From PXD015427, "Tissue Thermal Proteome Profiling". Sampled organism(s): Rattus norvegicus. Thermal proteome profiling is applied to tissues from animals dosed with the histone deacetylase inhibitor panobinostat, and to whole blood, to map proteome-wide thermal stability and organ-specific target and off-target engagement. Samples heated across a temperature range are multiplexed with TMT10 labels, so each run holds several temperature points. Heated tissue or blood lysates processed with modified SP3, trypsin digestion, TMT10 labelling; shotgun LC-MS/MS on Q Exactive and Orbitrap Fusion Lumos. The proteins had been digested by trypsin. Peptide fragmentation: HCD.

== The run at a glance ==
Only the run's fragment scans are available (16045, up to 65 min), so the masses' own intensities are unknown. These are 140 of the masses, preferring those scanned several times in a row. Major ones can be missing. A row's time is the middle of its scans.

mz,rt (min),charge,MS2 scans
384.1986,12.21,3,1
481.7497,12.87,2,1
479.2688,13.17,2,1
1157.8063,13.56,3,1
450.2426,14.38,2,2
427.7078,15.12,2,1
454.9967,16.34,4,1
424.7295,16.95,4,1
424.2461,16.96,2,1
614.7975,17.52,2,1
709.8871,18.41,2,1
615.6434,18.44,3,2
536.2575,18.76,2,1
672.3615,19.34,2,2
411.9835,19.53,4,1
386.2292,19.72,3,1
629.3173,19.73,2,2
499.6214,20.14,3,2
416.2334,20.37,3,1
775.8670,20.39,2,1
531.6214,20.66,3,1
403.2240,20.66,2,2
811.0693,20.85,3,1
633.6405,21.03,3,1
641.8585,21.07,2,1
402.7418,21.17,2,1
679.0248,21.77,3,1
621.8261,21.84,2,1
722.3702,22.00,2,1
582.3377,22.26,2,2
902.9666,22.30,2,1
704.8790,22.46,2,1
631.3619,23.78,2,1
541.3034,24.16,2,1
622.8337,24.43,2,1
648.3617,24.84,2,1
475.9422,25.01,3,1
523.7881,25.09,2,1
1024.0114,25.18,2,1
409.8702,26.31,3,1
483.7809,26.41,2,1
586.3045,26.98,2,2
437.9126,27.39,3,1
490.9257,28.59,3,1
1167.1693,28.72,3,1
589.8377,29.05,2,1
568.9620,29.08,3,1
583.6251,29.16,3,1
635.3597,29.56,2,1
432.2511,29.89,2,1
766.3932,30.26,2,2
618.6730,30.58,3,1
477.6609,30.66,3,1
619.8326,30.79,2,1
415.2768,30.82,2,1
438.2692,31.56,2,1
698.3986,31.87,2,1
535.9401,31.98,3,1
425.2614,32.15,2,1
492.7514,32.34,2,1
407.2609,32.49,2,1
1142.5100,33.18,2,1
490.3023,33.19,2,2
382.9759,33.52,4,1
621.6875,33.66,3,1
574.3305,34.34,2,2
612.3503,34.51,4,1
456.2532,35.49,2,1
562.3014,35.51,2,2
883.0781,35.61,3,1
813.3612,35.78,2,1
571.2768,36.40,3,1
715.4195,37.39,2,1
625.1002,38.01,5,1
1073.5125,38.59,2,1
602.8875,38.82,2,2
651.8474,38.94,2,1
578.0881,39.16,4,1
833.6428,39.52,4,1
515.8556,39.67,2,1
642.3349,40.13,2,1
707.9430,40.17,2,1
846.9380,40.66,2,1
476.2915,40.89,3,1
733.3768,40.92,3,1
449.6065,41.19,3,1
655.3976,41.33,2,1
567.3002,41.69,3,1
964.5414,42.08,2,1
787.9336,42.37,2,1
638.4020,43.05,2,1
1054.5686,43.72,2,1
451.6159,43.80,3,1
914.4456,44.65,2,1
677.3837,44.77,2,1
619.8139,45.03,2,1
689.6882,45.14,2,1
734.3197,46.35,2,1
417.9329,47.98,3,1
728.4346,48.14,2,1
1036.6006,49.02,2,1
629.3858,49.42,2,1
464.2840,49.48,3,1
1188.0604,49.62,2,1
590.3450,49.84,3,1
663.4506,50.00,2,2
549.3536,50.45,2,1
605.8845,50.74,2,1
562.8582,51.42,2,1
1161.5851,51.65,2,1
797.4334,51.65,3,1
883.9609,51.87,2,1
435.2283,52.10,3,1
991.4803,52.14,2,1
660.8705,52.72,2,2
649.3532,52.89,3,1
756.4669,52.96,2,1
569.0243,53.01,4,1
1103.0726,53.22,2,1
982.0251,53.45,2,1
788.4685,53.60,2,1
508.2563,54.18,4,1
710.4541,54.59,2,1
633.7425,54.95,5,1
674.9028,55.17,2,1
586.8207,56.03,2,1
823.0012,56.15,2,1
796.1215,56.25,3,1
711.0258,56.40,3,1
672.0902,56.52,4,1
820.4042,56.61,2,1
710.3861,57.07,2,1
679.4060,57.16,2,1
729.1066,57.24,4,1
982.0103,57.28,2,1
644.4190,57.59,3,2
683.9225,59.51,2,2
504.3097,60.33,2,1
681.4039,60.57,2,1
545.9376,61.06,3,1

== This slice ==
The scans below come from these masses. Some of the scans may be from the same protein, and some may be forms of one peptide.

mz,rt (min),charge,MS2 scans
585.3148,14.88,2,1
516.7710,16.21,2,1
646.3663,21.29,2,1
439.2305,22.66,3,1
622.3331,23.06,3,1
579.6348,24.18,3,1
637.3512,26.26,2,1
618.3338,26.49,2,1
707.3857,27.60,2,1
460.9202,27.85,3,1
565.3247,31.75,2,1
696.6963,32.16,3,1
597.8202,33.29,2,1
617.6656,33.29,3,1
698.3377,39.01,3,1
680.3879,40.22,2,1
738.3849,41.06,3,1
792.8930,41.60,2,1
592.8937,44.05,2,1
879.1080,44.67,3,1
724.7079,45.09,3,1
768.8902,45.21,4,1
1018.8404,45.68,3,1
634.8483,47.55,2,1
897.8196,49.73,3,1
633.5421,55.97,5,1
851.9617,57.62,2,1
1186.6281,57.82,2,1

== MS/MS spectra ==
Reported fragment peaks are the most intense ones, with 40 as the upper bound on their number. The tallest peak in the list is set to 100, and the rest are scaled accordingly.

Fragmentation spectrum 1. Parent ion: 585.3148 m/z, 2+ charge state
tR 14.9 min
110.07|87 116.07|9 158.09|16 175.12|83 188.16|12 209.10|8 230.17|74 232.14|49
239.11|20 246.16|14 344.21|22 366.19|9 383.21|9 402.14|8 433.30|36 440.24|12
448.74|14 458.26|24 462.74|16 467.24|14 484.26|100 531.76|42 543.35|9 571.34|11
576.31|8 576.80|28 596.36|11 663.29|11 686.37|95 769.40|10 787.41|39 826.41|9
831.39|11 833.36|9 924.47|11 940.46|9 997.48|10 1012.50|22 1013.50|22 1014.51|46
Suggested sequence: [+229.1629]-NNIDTHAR
Reliability: 0.99
Protein: Nardilysin (Nrdc, P47245)
Interpreted peaks:
| m/z | ion |
|---|---|
| 110.07 | Imm-H |
| 158.09 | y1-NH3 |
| 175.12 | y1 |
| 209.10 | int HA |
| 230.17 | cleaved tag |
| 239.11 | int TH |
| 246.16 | y2 |
| 344.21 | b1 |
| 366.19 | y3-NH3 |
| 383.21 | y3 |
| 458.26 | b2 |
| 462.74 | b6++ |
| 467.24 | y4-NH3 |
| 484.26 | y4 |
| 543.35 | a3 |
| 571.34 | b3 |
| 576.31 | prec-H2O++ |
| 576.80 | prec-NH3++ |
| 686.37 | b4 |
| 769.40 | b5-H2O |
| 787.41 | b5 |
| 826.41 | y7 |
| 924.47 | b6 |

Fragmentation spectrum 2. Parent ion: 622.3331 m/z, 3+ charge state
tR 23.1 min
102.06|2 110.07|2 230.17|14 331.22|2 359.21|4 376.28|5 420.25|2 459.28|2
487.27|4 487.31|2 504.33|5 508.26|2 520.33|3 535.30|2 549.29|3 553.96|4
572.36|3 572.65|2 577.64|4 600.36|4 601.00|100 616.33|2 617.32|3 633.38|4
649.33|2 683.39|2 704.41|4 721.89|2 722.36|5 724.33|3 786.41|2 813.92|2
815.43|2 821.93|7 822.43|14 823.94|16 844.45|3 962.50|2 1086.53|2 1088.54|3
Suggested sequence: [+229.1629]-EQLM[+15.9949]REEAEQK[+229.1629]
Reliability: 0.99
Protein: Caprin-1 (Caprin1, Q5M9G3)
Interpreted peaks:
| m/z | ion |
|---|---|
| 102.06 | Imm-E |
| 230.17 | cleaved tag |
| 331.22 | a1 |
| 359.21 | b1 |
| 376.28 | y1 |
| 459.28 | a2 |
| 487.27 | b2 |
| 487.31 | y2-NH3 |
| 504.33 | y2 |
| 508.26 | b6-NH3++ |
| 572.36 | a3 |
| 600.36 | b3 |
| 601.00 | prec-CH4SO+++ |
| 616.33 | prec-H2O+++ |
| 633.38 | y3 |
| 683.39 | b4-CH4SO |
| 704.41 | y4 |
| 962.50 | y6 |

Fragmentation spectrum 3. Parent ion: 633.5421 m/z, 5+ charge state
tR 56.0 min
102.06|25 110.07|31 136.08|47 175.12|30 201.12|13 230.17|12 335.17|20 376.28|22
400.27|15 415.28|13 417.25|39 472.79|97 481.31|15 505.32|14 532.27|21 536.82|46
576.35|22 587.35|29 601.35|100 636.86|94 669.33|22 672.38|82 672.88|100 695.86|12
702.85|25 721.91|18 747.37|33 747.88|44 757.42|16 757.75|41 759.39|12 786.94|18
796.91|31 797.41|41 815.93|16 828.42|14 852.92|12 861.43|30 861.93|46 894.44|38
Suggested sequence: [+229.1629]-K[+229.1629]EIDQEAAVEVSQLRDPQHDLER
Reliability: 0.99
Protein: Cytochrome b-c1 complex subunit Rieske, mitochondrial (Uqcrfs1, P20788)
Interpreted peaks:
| m/z | ion |
|---|---|
| 102.06 | Imm-E |
| 110.07 | Imm-H |
| 175.12 | y1 |
| 230.17 | cleaved tag |
| 335.17 | y5++ |
| 415.28 | b3++ |
| 417.25 | y3 |
| 472.79 | b4++ |
| 532.27 | y4 |
| 536.82 | b5++ |
| 601.35 | b6++ |
| 636.86 | b7++ |
| 669.33 | y5 |
| 672.38 | b8++ |
| 672.88 | b8++ isotope |
| 721.91 | b9++ |
| 747.37 | y12++ |
| 747.88 | y12++ isotope |
| 757.42 | b16+++ |
| 757.75 | b16+++ isotope |
| 796.91 | y13++ |
| 797.41 | y13++ isotope |
| 852.92 | y14-NH3++ |
| 861.43 | y14++ |
| 861.93 | y14++ isotope |
| 894.44 | y7 |

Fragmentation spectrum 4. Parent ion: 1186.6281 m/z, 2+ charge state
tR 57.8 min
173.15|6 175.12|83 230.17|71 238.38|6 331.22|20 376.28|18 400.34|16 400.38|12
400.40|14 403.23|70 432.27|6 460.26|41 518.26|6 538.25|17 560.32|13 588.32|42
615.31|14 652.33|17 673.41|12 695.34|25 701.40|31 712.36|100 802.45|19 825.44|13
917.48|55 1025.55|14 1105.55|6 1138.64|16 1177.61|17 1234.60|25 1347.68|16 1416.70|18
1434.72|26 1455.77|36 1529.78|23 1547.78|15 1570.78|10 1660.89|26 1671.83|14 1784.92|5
Suggested sequence: [+229.1629]-TEQLTDSTEISLLPPDIDR
Reliability: 0.99
Protein: Glycerol-3-phosphate dehydrogenase, mitochondrial (Gpd2, P35571)
Interpreted peaks:
| m/z | ion |
|---|---|
| 175.12 | y1 |
| 230.17 | cleaved tag |
| 331.22 | b1 |
| 403.23 | y3 |
| 432.27 | a2 |
| 460.26 | b2 |
| 518.26 | y4 |
| 538.25 | int PPDID |
| 560.32 | a3 |
| 588.32 | b3 |
| 615.31 | y5 |
| 673.41 | a4 |
| 695.34 | y6-NH3 |
| 701.40 | b4 |
| 712.36 | y6 |
| 802.45 | b5 |
| 825.44 | y7 |
| 917.48 | b6 |
| 1025.55 | y9 |
| 1105.55 | b8 |
| 1138.64 | y10 |
| 1177.61 | prec-H2O++ |
| 1234.60 | b9 |
| 1347.68 | b10 |
| 1416.70 | b11-H2O |
| 1434.72 | b11 |
| 1455.77 | y13 |
| 1529.78 | b12-H2O |
| 1547.78 | b12 |
| 1570.78 | y14 |
| 1660.89 | b13 |
| 1671.83 | y15 |
| 1784.92 | y16 |

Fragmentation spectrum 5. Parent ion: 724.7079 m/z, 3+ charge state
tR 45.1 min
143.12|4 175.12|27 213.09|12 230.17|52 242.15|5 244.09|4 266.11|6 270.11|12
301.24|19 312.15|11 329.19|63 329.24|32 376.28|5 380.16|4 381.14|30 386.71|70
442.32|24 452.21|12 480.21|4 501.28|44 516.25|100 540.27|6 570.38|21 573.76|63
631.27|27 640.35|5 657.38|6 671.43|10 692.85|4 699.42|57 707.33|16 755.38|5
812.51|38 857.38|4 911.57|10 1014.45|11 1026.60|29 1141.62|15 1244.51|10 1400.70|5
Suggested sequence: [+229.1629]-VLQELVN[+0.9840]DGSDDRPAGTR
Reliability: 0.99
Protein: PDZ and LIM domain protein 3 (Pdlim3, Q66HS7)
Interpreted peaks:
| m/z | ion |
|---|---|
| 175.12 | y1 |
| 230.17 | cleaved tag |
| 242.15 | int LQ |
| 301.24 | a1 |
| 329.19 | y6++ |
| 329.24 | b1 |
| 386.71 | y7++ |
| 442.32 | b2 |
| 501.28 | y5 |
| 516.25 | y10++ |
| 570.38 | b3 |
| 573.76 | y11++ |
| 631.27 | y12++ |
| 640.35 | y6-NH3 |
| 657.38 | y6 |
| 671.43 | a4 |
| 699.42 | b4 |
| 755.38 | y7-NH3 |
| 812.51 | b5 |
| 857.38 | y16-NH3++ |
| 911.57 | b6 |
| 1014.45 | y10-NH3 |
| 1026.60 | b7 |
| 1141.62 | b8 |
| 1244.51 | y12-NH3 |
| 1400.70 | b11 |

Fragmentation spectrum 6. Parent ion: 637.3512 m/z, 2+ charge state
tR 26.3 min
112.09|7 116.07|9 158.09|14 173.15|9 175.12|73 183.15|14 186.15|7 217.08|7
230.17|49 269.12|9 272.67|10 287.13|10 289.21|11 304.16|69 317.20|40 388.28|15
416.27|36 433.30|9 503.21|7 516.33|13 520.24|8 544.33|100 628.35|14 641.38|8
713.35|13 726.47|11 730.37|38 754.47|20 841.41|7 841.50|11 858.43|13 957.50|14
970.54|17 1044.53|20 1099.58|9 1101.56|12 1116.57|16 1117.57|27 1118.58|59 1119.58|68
Suggested sequence: [+229.1629]-SVQPISEER
Reliability: 0.99
Protein: Septin-9 (Septin9, Q9QZR6)
Interpreted peaks:
| m/z | ion |
|---|---|
| 112.09 | Imm-R-NH3 |
| 158.09 | y1-NH3 |
| 175.12 | y1 |
| 217.08 | int SE |
| 230.17 | cleaved tag |
| 287.13 | y2-NH3 |
| 289.21 | a1 |
| 304.16 | y2 |
| 317.20 | b1 |
| 388.28 | a2 |
| 416.27 | b2 |
| 503.21 | y4-NH3 |
| 516.33 | a3 |
| 520.24 | y4 |
| 544.33 | b3 |
| 628.35 | prec-H2O++ |
| 641.38 | b4 |
| 713.35 | y6-NH3 |
| 726.47 | a5 |
| 730.37 | y6 |
| 754.47 | b5 |
| 841.41 | y7-NH3 |
| 841.50 | b6 |
| 858.43 | y7 |
| 957.50 | y8 |
| 970.54 | b7 |
| 1099.58 | b8 |

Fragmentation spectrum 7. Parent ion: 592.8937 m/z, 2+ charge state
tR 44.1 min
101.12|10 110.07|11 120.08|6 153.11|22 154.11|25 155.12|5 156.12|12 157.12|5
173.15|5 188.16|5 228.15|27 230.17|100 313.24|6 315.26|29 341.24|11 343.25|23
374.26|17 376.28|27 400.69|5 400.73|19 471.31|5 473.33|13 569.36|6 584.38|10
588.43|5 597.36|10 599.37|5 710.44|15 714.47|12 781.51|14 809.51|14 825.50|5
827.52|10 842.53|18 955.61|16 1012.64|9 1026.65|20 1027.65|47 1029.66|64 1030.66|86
Suggested sequence: [+229.1629]-LQAGPIK[+229.1629]
Reliability: 0.65
Alternative assignments: none of these (0.35)
Protein: EF-hand calcium binding domain 5 (Efcab5, A0ABK0M1Z0), if the peptide is right
Interpreted peaks:
| m/z | ion |
|---|---|
| 230.17 | cleaved tag |
| 315.26 | a1 |
| 343.25 | b1 |
| 376.28 | y1 |
| 471.31 | b2 |
| 584.38 | prec-NH3++ |
| 599.37 | b4 |
| 714.47 | y5 |
| 781.51 | a6 |
| 809.51 | b6 |
| 825.50 | y6-NH3 |
| 842.53 | y6 |

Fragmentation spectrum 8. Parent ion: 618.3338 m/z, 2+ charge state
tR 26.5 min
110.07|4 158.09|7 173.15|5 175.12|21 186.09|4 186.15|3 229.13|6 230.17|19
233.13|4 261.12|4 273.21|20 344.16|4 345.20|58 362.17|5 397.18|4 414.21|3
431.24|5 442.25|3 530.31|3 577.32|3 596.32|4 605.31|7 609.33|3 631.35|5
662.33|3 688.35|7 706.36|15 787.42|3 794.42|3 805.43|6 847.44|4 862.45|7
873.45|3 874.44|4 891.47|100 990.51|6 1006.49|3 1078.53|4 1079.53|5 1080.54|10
Suggested sequence: [+229.1629]-DPYTVGQAR
Reliability: 0.99
Protein: Peroxidasin (Pxdn, A0A0G2JWB6)
Interpreted peaks:
| m/z | ion |
|---|---|
| 158.09 | y1-NH3 |
| 175.12 | y1 |
| 186.09 | int GQ |
| 229.13 | y2-NH3 |
| 230.17 | cleaved tag |
| 233.13 | int PY-CO |
| 261.12 | int PY |
| 344.16 | int PYT-H2O |
| 345.20 | b1 |
| 362.17 | int PYT |
| 414.21 | y4-NH3 |
| 431.24 | y4 |
| 442.25 | b2 |
| 530.31 | y5 |
| 577.32 | a3 |
| 605.31 | b3 |
| 609.33 | prec-H2O++ |
| 631.35 | y6 |
| 688.35 | b4-H2O |
| 706.36 | b4 |
| 787.42 | b5-H2O |
| 794.42 | y7 |
| 805.43 | b5 |
| 862.45 | b6 |
| 873.45 | y8-H2O |
| 874.44 | y8-NH3 |
| 891.47 | y8 |
| 990.51 | b7 |

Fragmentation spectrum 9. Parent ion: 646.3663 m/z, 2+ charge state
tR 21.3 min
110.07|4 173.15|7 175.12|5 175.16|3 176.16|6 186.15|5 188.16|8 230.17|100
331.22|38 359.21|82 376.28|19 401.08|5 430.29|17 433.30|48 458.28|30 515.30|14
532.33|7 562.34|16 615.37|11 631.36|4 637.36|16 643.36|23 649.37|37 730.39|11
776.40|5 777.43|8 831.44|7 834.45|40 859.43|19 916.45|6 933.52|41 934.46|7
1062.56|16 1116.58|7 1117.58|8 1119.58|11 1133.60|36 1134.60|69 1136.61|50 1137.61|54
Suggested sequence: [+229.1629]-EVGQSEGK[+229.1629]
Reliability: 0.99
Protein: Endoplasmic reticulum membrane adapter protein XK (Xk, Q5GH61)
Interpreted peaks:
| m/z | ion |
|---|---|
| 230.17 | cleaved tag |
| 331.22 | a1 |
| 359.21 | b1 |
| 376.28 | y1 |
| 430.29 | a2 |
| 433.30 | y2 |
| 458.28 | b2 |
| 515.30 | b3 |
| 562.34 | y3 |
| 615.37 | a4 |
| 631.36 | y4-H2O |
| 637.36 | prec-H2O++ |
| 643.36 | b4 |
| 649.37 | y4 |
| 730.39 | b5 |
| 777.43 | y5 |
| 831.44 | a6 |
| 834.45 | y6 |
| 859.43 | b6 |
| 916.45 | b7 |
| 933.52 | y7 |

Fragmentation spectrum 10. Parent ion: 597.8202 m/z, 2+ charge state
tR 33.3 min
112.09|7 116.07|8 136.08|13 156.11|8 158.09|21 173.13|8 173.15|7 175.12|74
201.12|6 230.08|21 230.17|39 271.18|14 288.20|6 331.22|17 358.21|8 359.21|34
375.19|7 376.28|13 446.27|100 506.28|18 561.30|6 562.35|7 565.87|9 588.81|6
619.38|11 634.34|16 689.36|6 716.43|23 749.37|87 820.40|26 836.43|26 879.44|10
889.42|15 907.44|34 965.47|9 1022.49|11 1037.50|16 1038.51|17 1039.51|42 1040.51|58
Suggested sequence: [+229.1629]-EFQDASLR
Reliability: 0.99
Protein: TBC1 domain family member 1 (Tbc1d1, A0A8I5ZMX5)
Interpreted peaks:
| m/z | ion |
|---|---|
| 112.09 | Imm-R-NH3 |
| 158.09 | y1-NH3 |
| 173.13 | int SL-CO |
| 175.12 | y1 |
| 201.12 | int SL |
| 230.17 | cleaved tag |
| 271.18 | y2-NH3 |
| 288.20 | y2 |
| 331.22 | a1 |
| 358.21 | y3-NH3 |
| 359.21 | b1 |
| 446.27 | y4 |
| 506.28 | b2 |
| 561.30 | y5 |
| 588.81 | prec-H2O++ |
| 634.34 | b3 |
| 689.36 | y6 |
| 749.37 | b4 |
| 820.40 | b5 |
| 836.43 | y7 |
| 879.44 | a6 |
| 889.42 | b6-H2O |
| 907.44 | b6 |

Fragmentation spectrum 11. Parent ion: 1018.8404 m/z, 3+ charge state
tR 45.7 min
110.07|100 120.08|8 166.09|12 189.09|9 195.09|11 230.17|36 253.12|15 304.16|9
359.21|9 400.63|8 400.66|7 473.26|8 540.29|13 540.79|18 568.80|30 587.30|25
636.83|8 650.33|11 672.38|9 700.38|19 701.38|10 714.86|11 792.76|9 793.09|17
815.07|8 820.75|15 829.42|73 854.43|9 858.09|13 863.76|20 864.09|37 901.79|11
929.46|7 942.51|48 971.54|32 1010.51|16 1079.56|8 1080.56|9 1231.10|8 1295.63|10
Suggested sequence: [+229.1629]-ENNLELHGYQTNK[+229.1629]TENDELTSF
Reliability: 0.99
Protein: Stefin A2-like 3 (Stfa2l3, A0ABK0L0K2)
Interpreted peaks:
| m/z | ion |
|---|---|
| 110.07 | Imm-H |
| 120.08 | Imm-F |
| 166.09 | y1 |
| 189.09 | int TS |
| 195.09 | int HG |
| 230.17 | cleaved tag |
| 253.12 | y2 |
| 359.21 | b1 |
| 473.26 | b2 |
| 540.29 | b7++ |
| 568.80 | b8++ |
| 587.30 | b3 |
| 650.33 | b9++ |
| 672.38 | a4 |
| 700.38 | b4 |
| 829.42 | b5 |
| 942.51 | b6 |
| 1079.56 | b7 |
| 1080.56 | b7 isotope |

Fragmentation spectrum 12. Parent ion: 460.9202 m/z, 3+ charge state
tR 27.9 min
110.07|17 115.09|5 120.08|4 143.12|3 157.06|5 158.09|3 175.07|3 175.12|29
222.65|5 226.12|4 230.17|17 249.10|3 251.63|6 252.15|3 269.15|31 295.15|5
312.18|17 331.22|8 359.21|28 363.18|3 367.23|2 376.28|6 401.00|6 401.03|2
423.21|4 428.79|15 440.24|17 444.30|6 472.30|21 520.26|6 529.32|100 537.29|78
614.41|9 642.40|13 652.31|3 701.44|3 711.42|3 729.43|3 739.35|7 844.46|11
Suggested sequence: [+229.1629]-EIGISDPQHR
Reliability: 0.99
Protein: Ankyrin repeat and sterile alpha motif domain containing 1A (Anks1a, A0A8I6AJG9)
Interpreted peaks:
| m/z | ion |
|---|---|
| 110.07 | Imm-H |
| 158.09 | y1-NH3 |
| 175.12 | y1 |
| 226.12 | int PQ |
| 230.17 | cleaved tag |
| 269.15 | y4++ |
| 295.15 | y2-NH3 |
| 312.18 | y2 |
| 331.22 | a1 |
| 359.21 | b1 |
| 363.18 | int PQH |
| 423.21 | y3-NH3 |
| 440.24 | y3 |
| 444.30 | a2 |
| 472.30 | b2 |
| 520.26 | y4-NH3 |
| 529.32 | b3 |
| 537.29 | y4 |
| 614.41 | a4 |
| 642.40 | b4 |
| 652.31 | y5 |
| 701.44 | a5 |
| 711.42 | b5-H2O |
| 729.43 | b5 |
| 739.35 | y6 |
| 844.46 | b6 |

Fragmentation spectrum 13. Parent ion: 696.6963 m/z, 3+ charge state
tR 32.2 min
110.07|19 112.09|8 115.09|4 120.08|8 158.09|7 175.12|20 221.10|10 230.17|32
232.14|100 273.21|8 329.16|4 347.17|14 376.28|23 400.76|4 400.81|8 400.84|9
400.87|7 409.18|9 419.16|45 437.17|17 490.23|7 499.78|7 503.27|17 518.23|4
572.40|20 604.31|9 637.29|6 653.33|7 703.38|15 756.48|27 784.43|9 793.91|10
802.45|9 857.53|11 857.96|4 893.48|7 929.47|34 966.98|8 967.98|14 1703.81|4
Suggested sequence: [+229.1629]-ASDTVVC[+57.0215]EGRPQVLN[+0.9840]GR
Reliability: 0.40
Alternative assignments: none of these (0.60)
Protein: Membrane-associated phosphatidylinositol transfer protein 1 (Pitpnm1, Q5U2N3), if the peptide is right
Interpreted peaks:
| m/z | ion |
|---|---|
| 112.09 | Imm-R-NH3 |
| 158.09 | y1-NH3 |
| 175.12 | y1 |
| 230.17 | cleaved tag |
| 232.14 | y2 |
| 273.21 | a1 |
| 329.16 | y3-H2O |
| 347.17 | y3 |
| 503.27 | b3 |
| 604.31 | b4 |
| 703.38 | b5 |
| 784.43 | y7 |
| 802.45 | b6 |

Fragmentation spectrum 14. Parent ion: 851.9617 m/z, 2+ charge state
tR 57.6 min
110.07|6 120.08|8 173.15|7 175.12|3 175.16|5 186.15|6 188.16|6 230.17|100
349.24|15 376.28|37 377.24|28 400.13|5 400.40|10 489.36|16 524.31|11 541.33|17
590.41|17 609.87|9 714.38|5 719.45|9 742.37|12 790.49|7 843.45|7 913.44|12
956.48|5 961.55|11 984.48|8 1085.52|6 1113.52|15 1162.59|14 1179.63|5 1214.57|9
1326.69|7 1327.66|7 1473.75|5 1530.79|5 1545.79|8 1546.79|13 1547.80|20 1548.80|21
Suggested sequence: [+229.1629]-FFW[+31.9898]GNAETLK[+229.1629]
Reliability: 0.90
Protein: Nardilysin (Nrdc, P47245)
Interpreted peaks:
| m/z | ion |
|---|---|
| 120.08 | Imm-F |
| 230.17 | cleaved tag |
| 349.24 | a1 |
| 376.28 | y1 |
| 377.24 | b1 |
| 489.36 | y2 |
| 524.31 | b2 |
| 590.41 | y3 |
| 714.38 | a3 |
| 719.45 | y4 |
| 742.37 | b3 |
| 790.49 | y5 |
| 843.45 | prec-NH3++ |
| 913.44 | b5 |
| 956.48 | a6 |
| 961.55 | y7 |
| 984.48 | b6 |
| 1085.52 | a7 |
| 1113.52 | b7 |
| 1162.59 | y8-NH3 |
| 1179.63 | y8 |
| 1214.57 | b8 |
| 1326.69 | y9 |
| 1327.66 | b9 |

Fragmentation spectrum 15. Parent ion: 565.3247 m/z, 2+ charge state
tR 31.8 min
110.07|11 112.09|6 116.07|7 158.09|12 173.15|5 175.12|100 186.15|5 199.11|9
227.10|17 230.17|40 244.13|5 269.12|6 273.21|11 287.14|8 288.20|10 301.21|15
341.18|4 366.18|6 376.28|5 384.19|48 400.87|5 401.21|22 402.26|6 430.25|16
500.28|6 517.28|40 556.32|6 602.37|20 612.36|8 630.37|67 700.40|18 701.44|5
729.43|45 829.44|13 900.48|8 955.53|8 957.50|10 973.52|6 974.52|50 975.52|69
Suggested sequence: [+229.1629]-AESIVPER
Reliability: 0.99
Protein: Diphosphomevalonate decarboxylase (Mvd, Q62967)
Interpreted peaks:
| m/z | ion |
|---|---|
| 112.09 | Imm-R-NH3 |
| 158.09 | y1-NH3 |
| 175.12 | y1 |
| 199.11 | int PE-CO |
| 227.10 | int PE |
| 230.17 | cleaved tag |
| 273.21 | a1 |
| 287.14 | y2-NH3 |
| 301.21 | b1 |
| 384.19 | y3-NH3 |
| 401.21 | y3 |
| 402.26 | a2 |
| 430.25 | b2 |
| 500.28 | y4 |
| 517.28 | b3 |
| 556.32 | prec-H2O++ |
| 602.37 | a4 |
| 612.36 | b4-H2O |
| 630.37 | b4 |
| 700.40 | y6 |
| 701.44 | a5 |
| 729.43 | b5 |
| 829.44 | y7 |
| 955.53 | b7 |

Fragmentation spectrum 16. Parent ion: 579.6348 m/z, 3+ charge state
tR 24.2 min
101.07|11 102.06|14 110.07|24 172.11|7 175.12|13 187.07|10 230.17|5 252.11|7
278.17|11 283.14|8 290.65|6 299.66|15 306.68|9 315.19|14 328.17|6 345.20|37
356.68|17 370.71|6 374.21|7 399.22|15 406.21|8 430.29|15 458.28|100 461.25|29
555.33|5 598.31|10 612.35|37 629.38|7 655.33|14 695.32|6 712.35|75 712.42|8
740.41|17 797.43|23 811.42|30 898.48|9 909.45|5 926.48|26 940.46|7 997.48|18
Suggested sequence: [+229.1629]-DLPGQGEVGGHSQAR
Reliability: 0.99
Protein: Tankyrase 1 binding protein 1 (Tnks1bp1, D3ZF26)
Interpreted peaks:
| m/z | ion |
|---|---|
| 101.07 | Imm-Q |
| 102.06 | Imm-E |
| 110.07 | Imm-H |
| 175.12 | y1 |
| 187.07 | int GE |
| 230.17 | cleaved tag |
| 252.11 | int GGH |
| 283.14 | int PGQ |
| 290.65 | y5-H2O++ |
| 299.66 | y5++ |
| 328.17 | y6++ |
| 345.20 | b1 |
| 356.68 | y7++ |
| 374.21 | y3 |
| 406.21 | y8++ |
| 430.29 | a2 |
| 458.28 | b2 |
| 461.25 | y4 |
| 555.33 | b3 |
| 598.31 | y5 |
| 612.35 | b4 |
| 655.33 | y6 |
| 695.32 | y7-NH3 |
| 712.35 | y7 |
| 712.42 | a5 |
| 740.41 | b5 |
| 797.43 | b6 |
| 811.42 | y8 |
| 898.48 | a7 |
| 909.45 | b7-NH3 |
| 926.48 | b7 |
| 940.46 | y9 |
| 997.48 | y10 |

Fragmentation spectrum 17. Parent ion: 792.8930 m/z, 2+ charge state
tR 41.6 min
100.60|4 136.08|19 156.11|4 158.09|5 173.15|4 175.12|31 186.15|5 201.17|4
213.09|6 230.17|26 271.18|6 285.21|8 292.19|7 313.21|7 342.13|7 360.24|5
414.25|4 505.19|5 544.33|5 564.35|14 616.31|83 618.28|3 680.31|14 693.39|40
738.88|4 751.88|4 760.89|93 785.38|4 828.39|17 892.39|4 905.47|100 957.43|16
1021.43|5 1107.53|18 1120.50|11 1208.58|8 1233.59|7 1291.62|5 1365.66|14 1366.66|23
Suggested sequence: [+229.1629]-M[+15.9949]TSDPDEYLLR
Reliability: 0.99
Protein: Zinc finger CCCH-type antiviral protein 1 (Zc3hav1, Q8K3Y6)
Interpreted peaks:
| m/z | ion |
|---|---|
| 136.08 | Imm-Y |
| 158.09 | y1-NH3 |
| 175.12 | y1 |
| 213.09 | int DP |
| 230.17 | cleaved tag |
| 271.18 | y2-NH3 |
| 342.13 | int PDE |
| 414.25 | b2-CH4SO |
| 505.19 | int PDEY |
| 564.35 | y4 |
| 616.31 | b4-CH4SO |
| 618.28 | int PDEYL |
| 680.31 | b4 |
| 693.39 | y5 |
| 760.89 | prec-CH4SO++ |
| 828.39 | b6-CH4SO |
| 892.39 | b6 |
| 905.47 | y7 |
| 957.43 | b7-CH4SO |
| 1021.43 | b7 |
| 1107.53 | y9 |
| 1120.50 | b8-CH4SO |
| 1208.58 | y10 |
| 1233.59 | b9-CH4SO |

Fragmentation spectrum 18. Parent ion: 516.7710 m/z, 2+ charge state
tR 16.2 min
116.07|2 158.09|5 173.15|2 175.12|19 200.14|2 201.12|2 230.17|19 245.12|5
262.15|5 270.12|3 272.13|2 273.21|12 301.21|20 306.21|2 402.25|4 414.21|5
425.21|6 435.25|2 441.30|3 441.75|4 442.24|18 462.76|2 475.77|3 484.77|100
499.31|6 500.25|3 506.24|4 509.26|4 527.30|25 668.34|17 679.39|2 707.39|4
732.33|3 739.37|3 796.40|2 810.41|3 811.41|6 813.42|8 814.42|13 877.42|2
Suggested sequence: [+229.1629]-APEPM[+15.9949]SR
Reliability: 0.99
Protein: Septin-9 (Septin9, Q9QZR6)
Interpreted peaks:
| m/z | ion |
|---|---|
| 158.09 | y1-NH3 |
| 175.12 | y1 |
| 230.17 | cleaved tag |
| 245.12 | y2-NH3 |
| 262.15 | y2 |
| 273.21 | a1 |
| 301.21 | b1 |
| 442.24 | y4-CH4SO |
| 484.77 | prec-CH4SO++ |
| 499.31 | a3 |
| 506.24 | y4 |
| 527.30 | b3 |
| 668.34 | y6-CH4SO |
| 707.39 | b5-CH4SO |
| 732.33 | y6 |

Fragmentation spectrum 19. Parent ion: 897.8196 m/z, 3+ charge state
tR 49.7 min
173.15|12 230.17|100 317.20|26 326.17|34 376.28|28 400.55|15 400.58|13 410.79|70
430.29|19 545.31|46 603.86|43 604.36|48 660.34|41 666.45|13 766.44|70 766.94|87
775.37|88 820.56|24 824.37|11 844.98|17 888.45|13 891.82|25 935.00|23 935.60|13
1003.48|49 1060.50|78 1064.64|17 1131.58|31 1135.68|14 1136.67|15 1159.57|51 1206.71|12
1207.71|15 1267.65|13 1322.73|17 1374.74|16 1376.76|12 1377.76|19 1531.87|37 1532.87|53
Suggested sequence: [+229.1629]-SLDDDLDGVPLDAAEDSK[+229.1629]K[+229.1629] at M+1
Reliability: 0.99
Protein: U2 snRNP-associated SURP motif-containing protein (U2surp, A0A8I5ZXP5)
Interpreted peaks:
| m/z | ion |
|---|---|
| 230.17 | cleaved tag |
| 317.20 | b1 |
| 326.17 | int PLD |
| 376.28 | y1 |
| 410.79 | y3++ |
| 430.29 | b2 |
| 545.31 | b3 |
| 603.86 | y7++ |
| 604.36 | y7++ isotope |
| 660.34 | b4 |
| 766.44 | y10++ |
| 766.94 | y10++ isotope |
| 775.37 | b5 |
| 820.56 | y3 |
| 888.45 | b6 |
| 891.82 | prec-NH3+++ |
| 935.60 | y4 |
| 1003.48 | b7 |
| 1060.50 | b8 |
| 1064.64 | y5 |
| 1131.58 | a9 |
| 1135.68 | y6 |
| 1136.67 | y6 isotope |
| 1159.57 | b9 |
| 1206.71 | y7 |
| 1207.71 | y7 isotope |
| 1531.87 | y10 |
| 1532.87 | y10 isotope |

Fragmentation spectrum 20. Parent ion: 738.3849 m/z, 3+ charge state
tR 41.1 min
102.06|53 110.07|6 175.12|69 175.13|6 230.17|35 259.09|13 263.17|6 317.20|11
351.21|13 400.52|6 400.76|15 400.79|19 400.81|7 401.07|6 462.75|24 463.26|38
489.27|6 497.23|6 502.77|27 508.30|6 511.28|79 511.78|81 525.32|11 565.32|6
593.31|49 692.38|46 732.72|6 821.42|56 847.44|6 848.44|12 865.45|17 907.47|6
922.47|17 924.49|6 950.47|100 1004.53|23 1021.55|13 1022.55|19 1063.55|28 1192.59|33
Suggested sequence: [+229.1629]-SFEVEEIEPPNSTPPRR
Reliability: 0.99
Protein: Septin-9 (Septin9, Q9QZR6)
Interpreted peaks:
| m/z | ion |
|---|---|
| 102.06 | Imm-E |
| 175.12 | y1 |
| 230.17 | cleaved tag |
| 259.09 | int EE |
| 263.17 | y4++ |
| 317.20 | b1 |
| 351.21 | int PPR |
| 462.75 | y8++ |
| 497.23 | int PPNST |
| 502.77 | y9-NH3++ |
| 508.30 | y4-NH3 |
| 511.28 | y9++ |
| 511.78 | y9++ isotope |
| 525.32 | y4 |
| 565.32 | a3 |
| 593.31 | b3 |
| 692.38 | b4 |
| 821.42 | b5 |
| 907.47 | y8-NH3 |
| 922.47 | a6 |
| 924.49 | y8 |
| 950.47 | b6 |
| 1004.53 | y9-NH3 |
| 1021.55 | y9 |
| 1063.55 | b7 |
| 1192.59 | b8 |

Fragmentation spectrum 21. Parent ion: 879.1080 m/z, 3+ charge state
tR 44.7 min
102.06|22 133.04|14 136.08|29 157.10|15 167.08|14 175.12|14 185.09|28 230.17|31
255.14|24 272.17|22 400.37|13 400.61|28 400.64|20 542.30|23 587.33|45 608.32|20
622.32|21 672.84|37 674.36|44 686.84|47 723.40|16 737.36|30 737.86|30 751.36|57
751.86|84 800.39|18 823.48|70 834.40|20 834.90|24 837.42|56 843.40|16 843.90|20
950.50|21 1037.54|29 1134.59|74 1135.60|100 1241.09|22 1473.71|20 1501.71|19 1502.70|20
Suggested sequence: [+229.1629]-ERPQLTEC[+57.0215]EEPSIYSPAFPR
Reliability: 0.99
Protein: Membrane-associated phosphatidylinositol transfer protein 1 (Pitpnm1, Q5U2N3)
Interpreted peaks:
| m/z | ion |
|---|---|
| 102.06 | Imm-E |
| 133.04 | Imm-C(cam) |
| 136.08 | Imm-Y |
| 157.10 | int PS-CO |
| 167.08 | int PS-H2O |
| 175.12 | y1 |
| 185.09 | int PS |
| 230.17 | cleaved tag |
| 255.14 | y2-NH3 |
| 272.17 | y2 |
| 542.30 | b7++ |
| 587.33 | y5 |
| 622.32 | b8++ |
| 674.36 | y6 |
| 686.84 | b9++ |
| 723.40 | b4-NH3 |
| 751.36 | b10++ |
| 751.86 | b10++ isotope |
| 834.40 | b12-H2O++ |
| 834.90 | b12-NH3++ |
| 837.42 | y7 |
| 843.40 | b12++ |
| 843.90 | b12++ isotope |
| 950.50 | y8 |
| 1037.54 | y9 |
| 1134.59 | y10 |
| 1135.60 | y10 isotope |
| 1473.71 | a10 |
| 1501.71 | b10 |
| 1502.70 | b10 isotope |

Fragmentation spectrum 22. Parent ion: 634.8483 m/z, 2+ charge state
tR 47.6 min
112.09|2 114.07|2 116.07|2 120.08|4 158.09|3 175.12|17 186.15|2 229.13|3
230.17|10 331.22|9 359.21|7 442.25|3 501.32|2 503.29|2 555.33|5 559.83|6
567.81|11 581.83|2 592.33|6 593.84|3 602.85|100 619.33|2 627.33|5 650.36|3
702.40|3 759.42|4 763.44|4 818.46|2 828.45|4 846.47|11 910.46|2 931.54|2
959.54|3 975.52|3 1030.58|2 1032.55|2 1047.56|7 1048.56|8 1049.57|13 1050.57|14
Suggested sequence: [+229.1629]-EM[+15.9949]LFGSLAR
Reliability: 0.99
Protein: Nardilysin (Nrdc, P47245)
Interpreted peaks:
| m/z | ion |
|---|---|
| 112.09 | Imm-R-NH3 |
| 120.08 | Imm-F |
| 158.09 | y1-NH3 |
| 175.12 | y1 |
| 229.13 | y2-NH3 |
| 230.17 | cleaved tag |
| 331.22 | a1 |
| 359.21 | b1 |
| 442.25 | b2-CH4SO |
| 503.29 | y5 |
| 555.33 | b3-CH4SO |
| 602.85 | prec-CH4SO++ |
| 619.33 | b3 |
| 650.36 | y6 |
| 702.40 | b4-CH4SO |
| 759.42 | b5-CH4SO |
| 763.44 | y7 |
| 910.46 | b6 |
| 959.54 | b7-CH4SO |
| 1030.58 | b8-CH4SO |

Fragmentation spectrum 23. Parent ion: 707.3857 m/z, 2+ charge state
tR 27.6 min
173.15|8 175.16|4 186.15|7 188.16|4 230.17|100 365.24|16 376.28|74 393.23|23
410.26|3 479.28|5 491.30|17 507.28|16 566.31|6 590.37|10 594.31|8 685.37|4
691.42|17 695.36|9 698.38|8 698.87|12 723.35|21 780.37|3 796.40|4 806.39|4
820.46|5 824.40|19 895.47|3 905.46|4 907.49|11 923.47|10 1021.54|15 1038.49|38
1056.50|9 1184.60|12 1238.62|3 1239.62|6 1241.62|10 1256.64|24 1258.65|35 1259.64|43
Suggested sequence: [+229.1629]-YNSETVDK[+229.1629]
Reliability: 0.99
Protein: Nardilysin (Nrdc, P47245)
Interpreted peaks:
| m/z | ion |
|---|---|
| 230.17 | cleaved tag |
| 365.24 | a1 |
| 376.28 | y1 |
| 393.23 | b1 |
| 479.28 | a2 |
| 491.30 | y2 |
| 507.28 | b2 |
| 566.31 | a3 |
| 590.37 | y3 |
| 594.31 | b3 |
| 691.42 | y4 |
| 695.36 | a4 |
| 698.38 | prec-H2O++ |
| 698.87 | prec-NH3++ |
| 723.35 | b4 |
| 796.40 | a5 |
| 806.39 | b5-H2O |
| 820.46 | y5 |
| 824.40 | b5 |
| 895.47 | a6 |
| 905.46 | b6-H2O |
| 907.49 | y6 |
| 923.47 | b6 |
| 1021.54 | y7 |
| 1038.49 | b7 |

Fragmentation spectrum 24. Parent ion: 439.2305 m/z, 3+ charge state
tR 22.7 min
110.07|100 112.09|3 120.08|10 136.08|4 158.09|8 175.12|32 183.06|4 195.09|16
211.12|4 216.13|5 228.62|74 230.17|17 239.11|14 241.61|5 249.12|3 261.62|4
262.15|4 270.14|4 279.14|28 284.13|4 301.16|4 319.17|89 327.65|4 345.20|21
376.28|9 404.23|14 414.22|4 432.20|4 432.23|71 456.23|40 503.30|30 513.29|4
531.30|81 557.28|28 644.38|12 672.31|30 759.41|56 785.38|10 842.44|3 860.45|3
Suggested sequence: [+229.1629]-DSVLDTHGSR
Reliability: 0.99
Protein: Tankyrase 1 binding protein 1 (Tnks1bp1, D3ZF26)
Interpreted peaks:
| m/z | ion |
|---|---|
| 110.07 | Imm-H |
| 112.09 | Imm-R-NH3 |
| 158.09 | y1-NH3 |
| 175.12 | y1 |
| 195.09 | int HG |
| 211.12 | int TH-CO |
| 228.62 | y4++ |
| 230.17 | cleaved tag |
| 239.11 | int TH |
| 262.15 | y2 |
| 270.14 | y5-H2O++ |
| 279.14 | y5++ |
| 301.16 | y3-H2O |
| 319.17 | y3 |
| 327.65 | y6-H2O++ |
| 345.20 | b1 |
| 404.23 | a2 |
| 414.22 | b2-H2O |
| 432.23 | b2 |
| 456.23 | y4 |
| 503.30 | a3 |
| 513.29 | b3-H2O |
| 531.30 | b3 |
| 557.28 | y5 |
| 644.38 | b4 |
| 672.31 | y6 |
| 759.41 | b5 |
| 785.38 | y7 |
| 842.44 | b6-H2O |
| 860.45 | b6 |

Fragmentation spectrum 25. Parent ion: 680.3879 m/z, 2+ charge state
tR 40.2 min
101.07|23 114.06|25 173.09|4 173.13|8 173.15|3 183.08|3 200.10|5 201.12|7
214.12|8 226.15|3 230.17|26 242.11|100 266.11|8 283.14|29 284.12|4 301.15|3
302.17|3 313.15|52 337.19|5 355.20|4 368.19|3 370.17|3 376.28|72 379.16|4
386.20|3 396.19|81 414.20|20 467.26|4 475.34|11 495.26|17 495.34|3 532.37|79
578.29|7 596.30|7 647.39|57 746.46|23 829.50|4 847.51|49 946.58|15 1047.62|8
Suggested sequence: [+42.0106]-AQATVTVDGVK[+229.1629]
Reliability: 0.99
Protein: Transmembrane protein 176B (Tmem176b, Q925D4)
Interpreted peaks:
| m/z | ion |
|---|---|
| 101.07 | Imm-Q |
| 114.06 | b1 |
| 173.09 | int AT |
| 173.13 | int TV-CO |
| 200.10 | int QA |
| 201.12 | int TV |
| 214.12 | a2 |
| 230.17 | cleaved tag |
| 242.11 | b2 |
| 283.14 | int QAT-H2O |
| 301.15 | int QAT |
| 302.17 | int TVT |
| 313.15 | b3 |
| 376.28 | y1 |
| 386.20 | a4 |
| 396.19 | b4-H2O |
| 414.20 | b4 |
| 475.34 | y2 |
| 495.26 | b5-H2O |
| 532.37 | y3 |
| 596.30 | b6-H2O |
| 647.39 | y4 |
| 746.46 | y5 |
| 829.50 | y6-H2O |
| 847.51 | y6 |
| 946.58 | y7 |
| 1047.62 | y8 |

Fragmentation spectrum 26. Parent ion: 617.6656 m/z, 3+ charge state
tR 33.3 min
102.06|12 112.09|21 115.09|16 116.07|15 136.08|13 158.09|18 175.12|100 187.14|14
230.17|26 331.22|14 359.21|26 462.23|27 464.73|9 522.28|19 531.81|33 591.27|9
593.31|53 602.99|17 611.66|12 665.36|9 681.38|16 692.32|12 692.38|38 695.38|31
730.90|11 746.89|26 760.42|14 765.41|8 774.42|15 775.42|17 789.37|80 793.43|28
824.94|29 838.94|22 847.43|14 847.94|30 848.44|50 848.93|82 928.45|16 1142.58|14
Suggested sequence: [+229.1629]-EYAVTIRPTEASER
Reliability: 0.99
Protein: Docking protein 2 (Dok2, A0A8I6ALT5)
Interpreted peaks:
| m/z | ion |
|---|---|
| 102.06 | Imm-E |
| 112.09 | Imm-R-NH3 |
| 136.08 | Imm-Y |
| 158.09 | y1-NH3 |
| 175.12 | y1 |
| 230.17 | cleaved tag |
| 331.22 | a1 |
| 359.21 | b1 |
| 462.23 | y4 |
| 464.73 | y8-NH3++ |
| 522.28 | b2 |
| 531.81 | b7++ |
| 591.27 | y5 |
| 593.31 | b3 |
| 611.66 | prec-H2O+++ |
| 665.36 | y12++ |
| 692.32 | y6 |
| 692.38 | b4 |
| 695.38 | b10++ |
| 730.90 | b11++ |
| 746.89 | y13++ |
| 765.41 | b12-H2O++ |
| 774.42 | b12++ |
| 775.42 | b5-H2O |
| 789.37 | y7 |
| 793.43 | b5 |
| 838.94 | b13++ |
| 928.45 | y8-NH3 |
| 1142.58 | y10-NH3 |

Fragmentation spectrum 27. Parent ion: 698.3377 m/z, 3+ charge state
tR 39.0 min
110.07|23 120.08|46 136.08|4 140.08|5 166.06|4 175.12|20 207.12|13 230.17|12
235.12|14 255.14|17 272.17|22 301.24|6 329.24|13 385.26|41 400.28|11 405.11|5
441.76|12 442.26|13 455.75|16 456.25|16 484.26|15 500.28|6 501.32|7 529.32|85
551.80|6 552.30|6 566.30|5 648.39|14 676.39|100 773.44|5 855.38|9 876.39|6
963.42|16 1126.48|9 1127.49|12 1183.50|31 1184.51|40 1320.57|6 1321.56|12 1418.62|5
Suggested sequence: [+229.1629]-VAEFPHGYSSC[+57.0215]EDIPR
Reliability: 0.99
Protein: Peroxidasin (Pxdn, A0A0G2JWB6)
Interpreted peaks:
| m/z | ion |
|---|---|
| 110.07 | Imm-H |
| 120.08 | Imm-F |
| 136.08 | Imm-Y |
| 175.12 | y1 |
| 207.12 | int PH-CO |
| 230.17 | cleaved tag |
| 235.12 | int PH |
| 255.14 | y2-NH3 |
| 272.17 | y2 |
| 301.24 | a1 |
| 329.24 | b1 |
| 385.26 | y3 |
| 400.28 | b2 |
| 405.11 | int C[+57.0215]ED |
| 455.75 | b6++ |
| 456.25 | b6++ isotope |
| 484.26 | b7++ |
| 500.28 | y4 |
| 501.32 | a3 |
| 529.32 | b3 |
| 648.39 | a4 |
| 676.39 | b4 |
| 773.44 | b5 |
| 876.39 | y7 |
| 963.42 | y8 |
| 1126.48 | y9 |
| 1127.49 | y9 isotope |
| 1183.50 | y10 |
| 1184.51 | y10 isotope |
| 1320.57 | y11 |

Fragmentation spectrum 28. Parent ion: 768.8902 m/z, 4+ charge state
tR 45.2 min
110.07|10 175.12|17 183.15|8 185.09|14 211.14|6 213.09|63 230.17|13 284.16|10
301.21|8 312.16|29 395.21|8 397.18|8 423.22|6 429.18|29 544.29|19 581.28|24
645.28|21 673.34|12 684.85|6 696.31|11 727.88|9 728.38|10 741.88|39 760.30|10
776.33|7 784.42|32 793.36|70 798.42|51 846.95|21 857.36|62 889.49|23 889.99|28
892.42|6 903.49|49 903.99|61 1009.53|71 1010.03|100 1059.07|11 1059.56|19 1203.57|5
Suggested sequence: [+229.1629]-AQDELSNRPQNLPLPDVVPDGEM[+15.9949]HR
Reliability: 0.99
Protein: Ubiquitin-conjugating enzyme E2 J2 (Ube2j2, A0A0G2K8C5)
Interpreted peaks:
| m/z | ion |
|---|---|
| 110.07 | Imm-H |
| 175.12 | y1 |
| 183.15 | int LP-CO |
| 185.09 | int PD-CO |
| 211.14 | int LP |
| 213.09 | int PD |
| 230.17 | cleaved tag |
| 301.21 | b1 |
| 312.16 | int PDV |
| 395.21 | y3-CH4SO |
| 397.18 | y7-CH4SO++ |
| 423.22 | int PLPD |
| 429.18 | y7++ |
| 544.29 | b3 |
| 581.28 | y5-CH4SO |
| 645.28 | y5 |
| 673.34 | b4 |
| 684.85 | b10++ |
| 696.31 | y6-CH4SO |
| 741.88 | b11++ |
| 760.30 | y6 |
| 793.36 | y7-CH4SO |
| 798.42 | b12++ |
| 846.95 | b13++ |
| 857.36 | y7 |
| 892.42 | y8-CH4SO |
| 903.49 | b14++ |
| 903.99 | b14++ isotope |
| 1009.53 | b16++ |
| 1010.03 | b16++ isotope |
| 1059.07 | b17++ |
| 1059.56 | b17++ isotope |
| 1203.57 | y11-CH4SO |

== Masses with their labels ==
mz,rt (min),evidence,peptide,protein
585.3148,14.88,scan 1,[+229.1629]-NNIDTHAR,Nrdc
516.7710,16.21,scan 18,[+229.1629]-APEPM[+15.9949]SR,Septin9
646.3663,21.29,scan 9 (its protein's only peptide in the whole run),[+229.1629]-EVGQSEGK[+229.1629],Xk (rests on one peptide)
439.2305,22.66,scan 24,[+229.1629]-DSVLDTHGSR,Tnks1bp1
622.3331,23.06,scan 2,[+229.1629]-EQLM[+15.9949]REEAEQK[+229.1629],Caprin1
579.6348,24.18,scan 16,[+229.1629]-DLPGQGEVGGHSQAR,Tnks1bp1
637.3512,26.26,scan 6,[+229.1629]-SVQPISEER,Septin9
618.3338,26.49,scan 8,[+229.1629]-DPYTVGQAR,Pxdn
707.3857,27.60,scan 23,[+229.1629]-YNSETVDK[+229.1629],Nrdc
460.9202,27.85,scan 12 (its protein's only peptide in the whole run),[+229.1629]-EIGISDPQHR,Anks1a (rests on one peptide)
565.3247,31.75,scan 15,[+229.1629]-AESIVPER,Mvd
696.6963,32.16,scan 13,[+229.1629]-ASDTVVC[+57.0215]EGRPQVLN[+0.9840]GR (only a guess),"Pitpnm1, if the peptide is right"
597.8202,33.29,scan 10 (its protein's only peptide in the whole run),[+229.1629]-EFQDASLR,Tbc1d1 (rests on one peptide)
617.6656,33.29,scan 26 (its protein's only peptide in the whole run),[+229.1629]-EYAVTIRPTEASER,Dok2 (rests on one peptide)
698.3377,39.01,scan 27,[+229.1629]-VAEFPHGYSSC[+57.0215]EDIPR,Pxdn
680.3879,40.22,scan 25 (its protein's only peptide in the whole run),[+42.0106]-AQATVTVDGVK[+229.1629],Tmem176b (rests on one peptide)
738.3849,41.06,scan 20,[+229.1629]-SFEVEEIEPPNSTPPRR,Septin9
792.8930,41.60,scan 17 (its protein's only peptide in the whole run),[+229.1629]-M[+15.9949]TSDPDEYLLR,Zc3hav1 (rests on one peptide)
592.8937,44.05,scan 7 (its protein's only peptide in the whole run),[+229.1629]-LQAGPIK[+229.1629] (uncertain),"Efcab5, if the peptide is right (rests on one peptide)"
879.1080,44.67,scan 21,[+229.1629]-ERPQLTEC[+57.0215]EEPSIYSPAFPR,Pitpnm1
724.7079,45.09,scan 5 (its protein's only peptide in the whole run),[+229.1629]-VLQELVN[+0.9840]DGSDDRPAGTR,Pdlim3 (rests on one peptide)
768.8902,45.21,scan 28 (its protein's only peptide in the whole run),[+229.1629]-AQDELSNRPQNLPLPDVVPDGEM[+15.9949]HR,Ube2j2 (rests on one peptide)
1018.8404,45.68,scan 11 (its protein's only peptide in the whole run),[+229.1629]-ENNLELHGYQTNK[+229.1629]TENDELTSF,Stfa2l3 (rests on one peptide)
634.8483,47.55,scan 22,[+229.1629]-EM[+15.9949]LFGSLAR,Nrdc
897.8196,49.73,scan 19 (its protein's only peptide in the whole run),[+229.1629]-SLDDDLDGVPLDAAEDSK[+229.1629]K[+229.1629] at M+1,U2surp (rests on one peptide)
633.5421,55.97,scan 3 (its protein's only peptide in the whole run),[+229.1629]-K[+229.1629]EIDQEAAVEVSQLRDPQHDLER,Uqcrfs1 (rests on one peptide)
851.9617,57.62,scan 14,[+229.1629]-FFW[+31.9898]GNAETLK[+229.1629],Nrdc
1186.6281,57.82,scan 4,[+229.1629]-TEQLTDSTEISLLPPDIDR,Gpd2

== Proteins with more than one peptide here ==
- Scans 1, 14, 22 and 23: 4 peptides of Nardilysin (Nrdc, P47245). These scans cover residues 338-346, 354-363, 369-376 and 997-1004 of its 1161 residues.
- Scans 6, 18 and 20: 3 peptides of Septin-9 (Septin9, Q9QZR6). These scans cover residues 12-28, 82-88 and 307-315 of its 564 residues.
- Scans 8 and 27: 2 peptides of Peroxidasin (Pxdn, A0A0G2JWB6). These scans cover residues 663-671 and 1288-1303 of its 1475 residues.
- Scans 16 and 24: 2 peptides of Tankyrase 1 binding protein 1 (Tnks1bp1, D3ZF26). These scans cover residues 922-931 and 1215-1229 of its 1705 residues.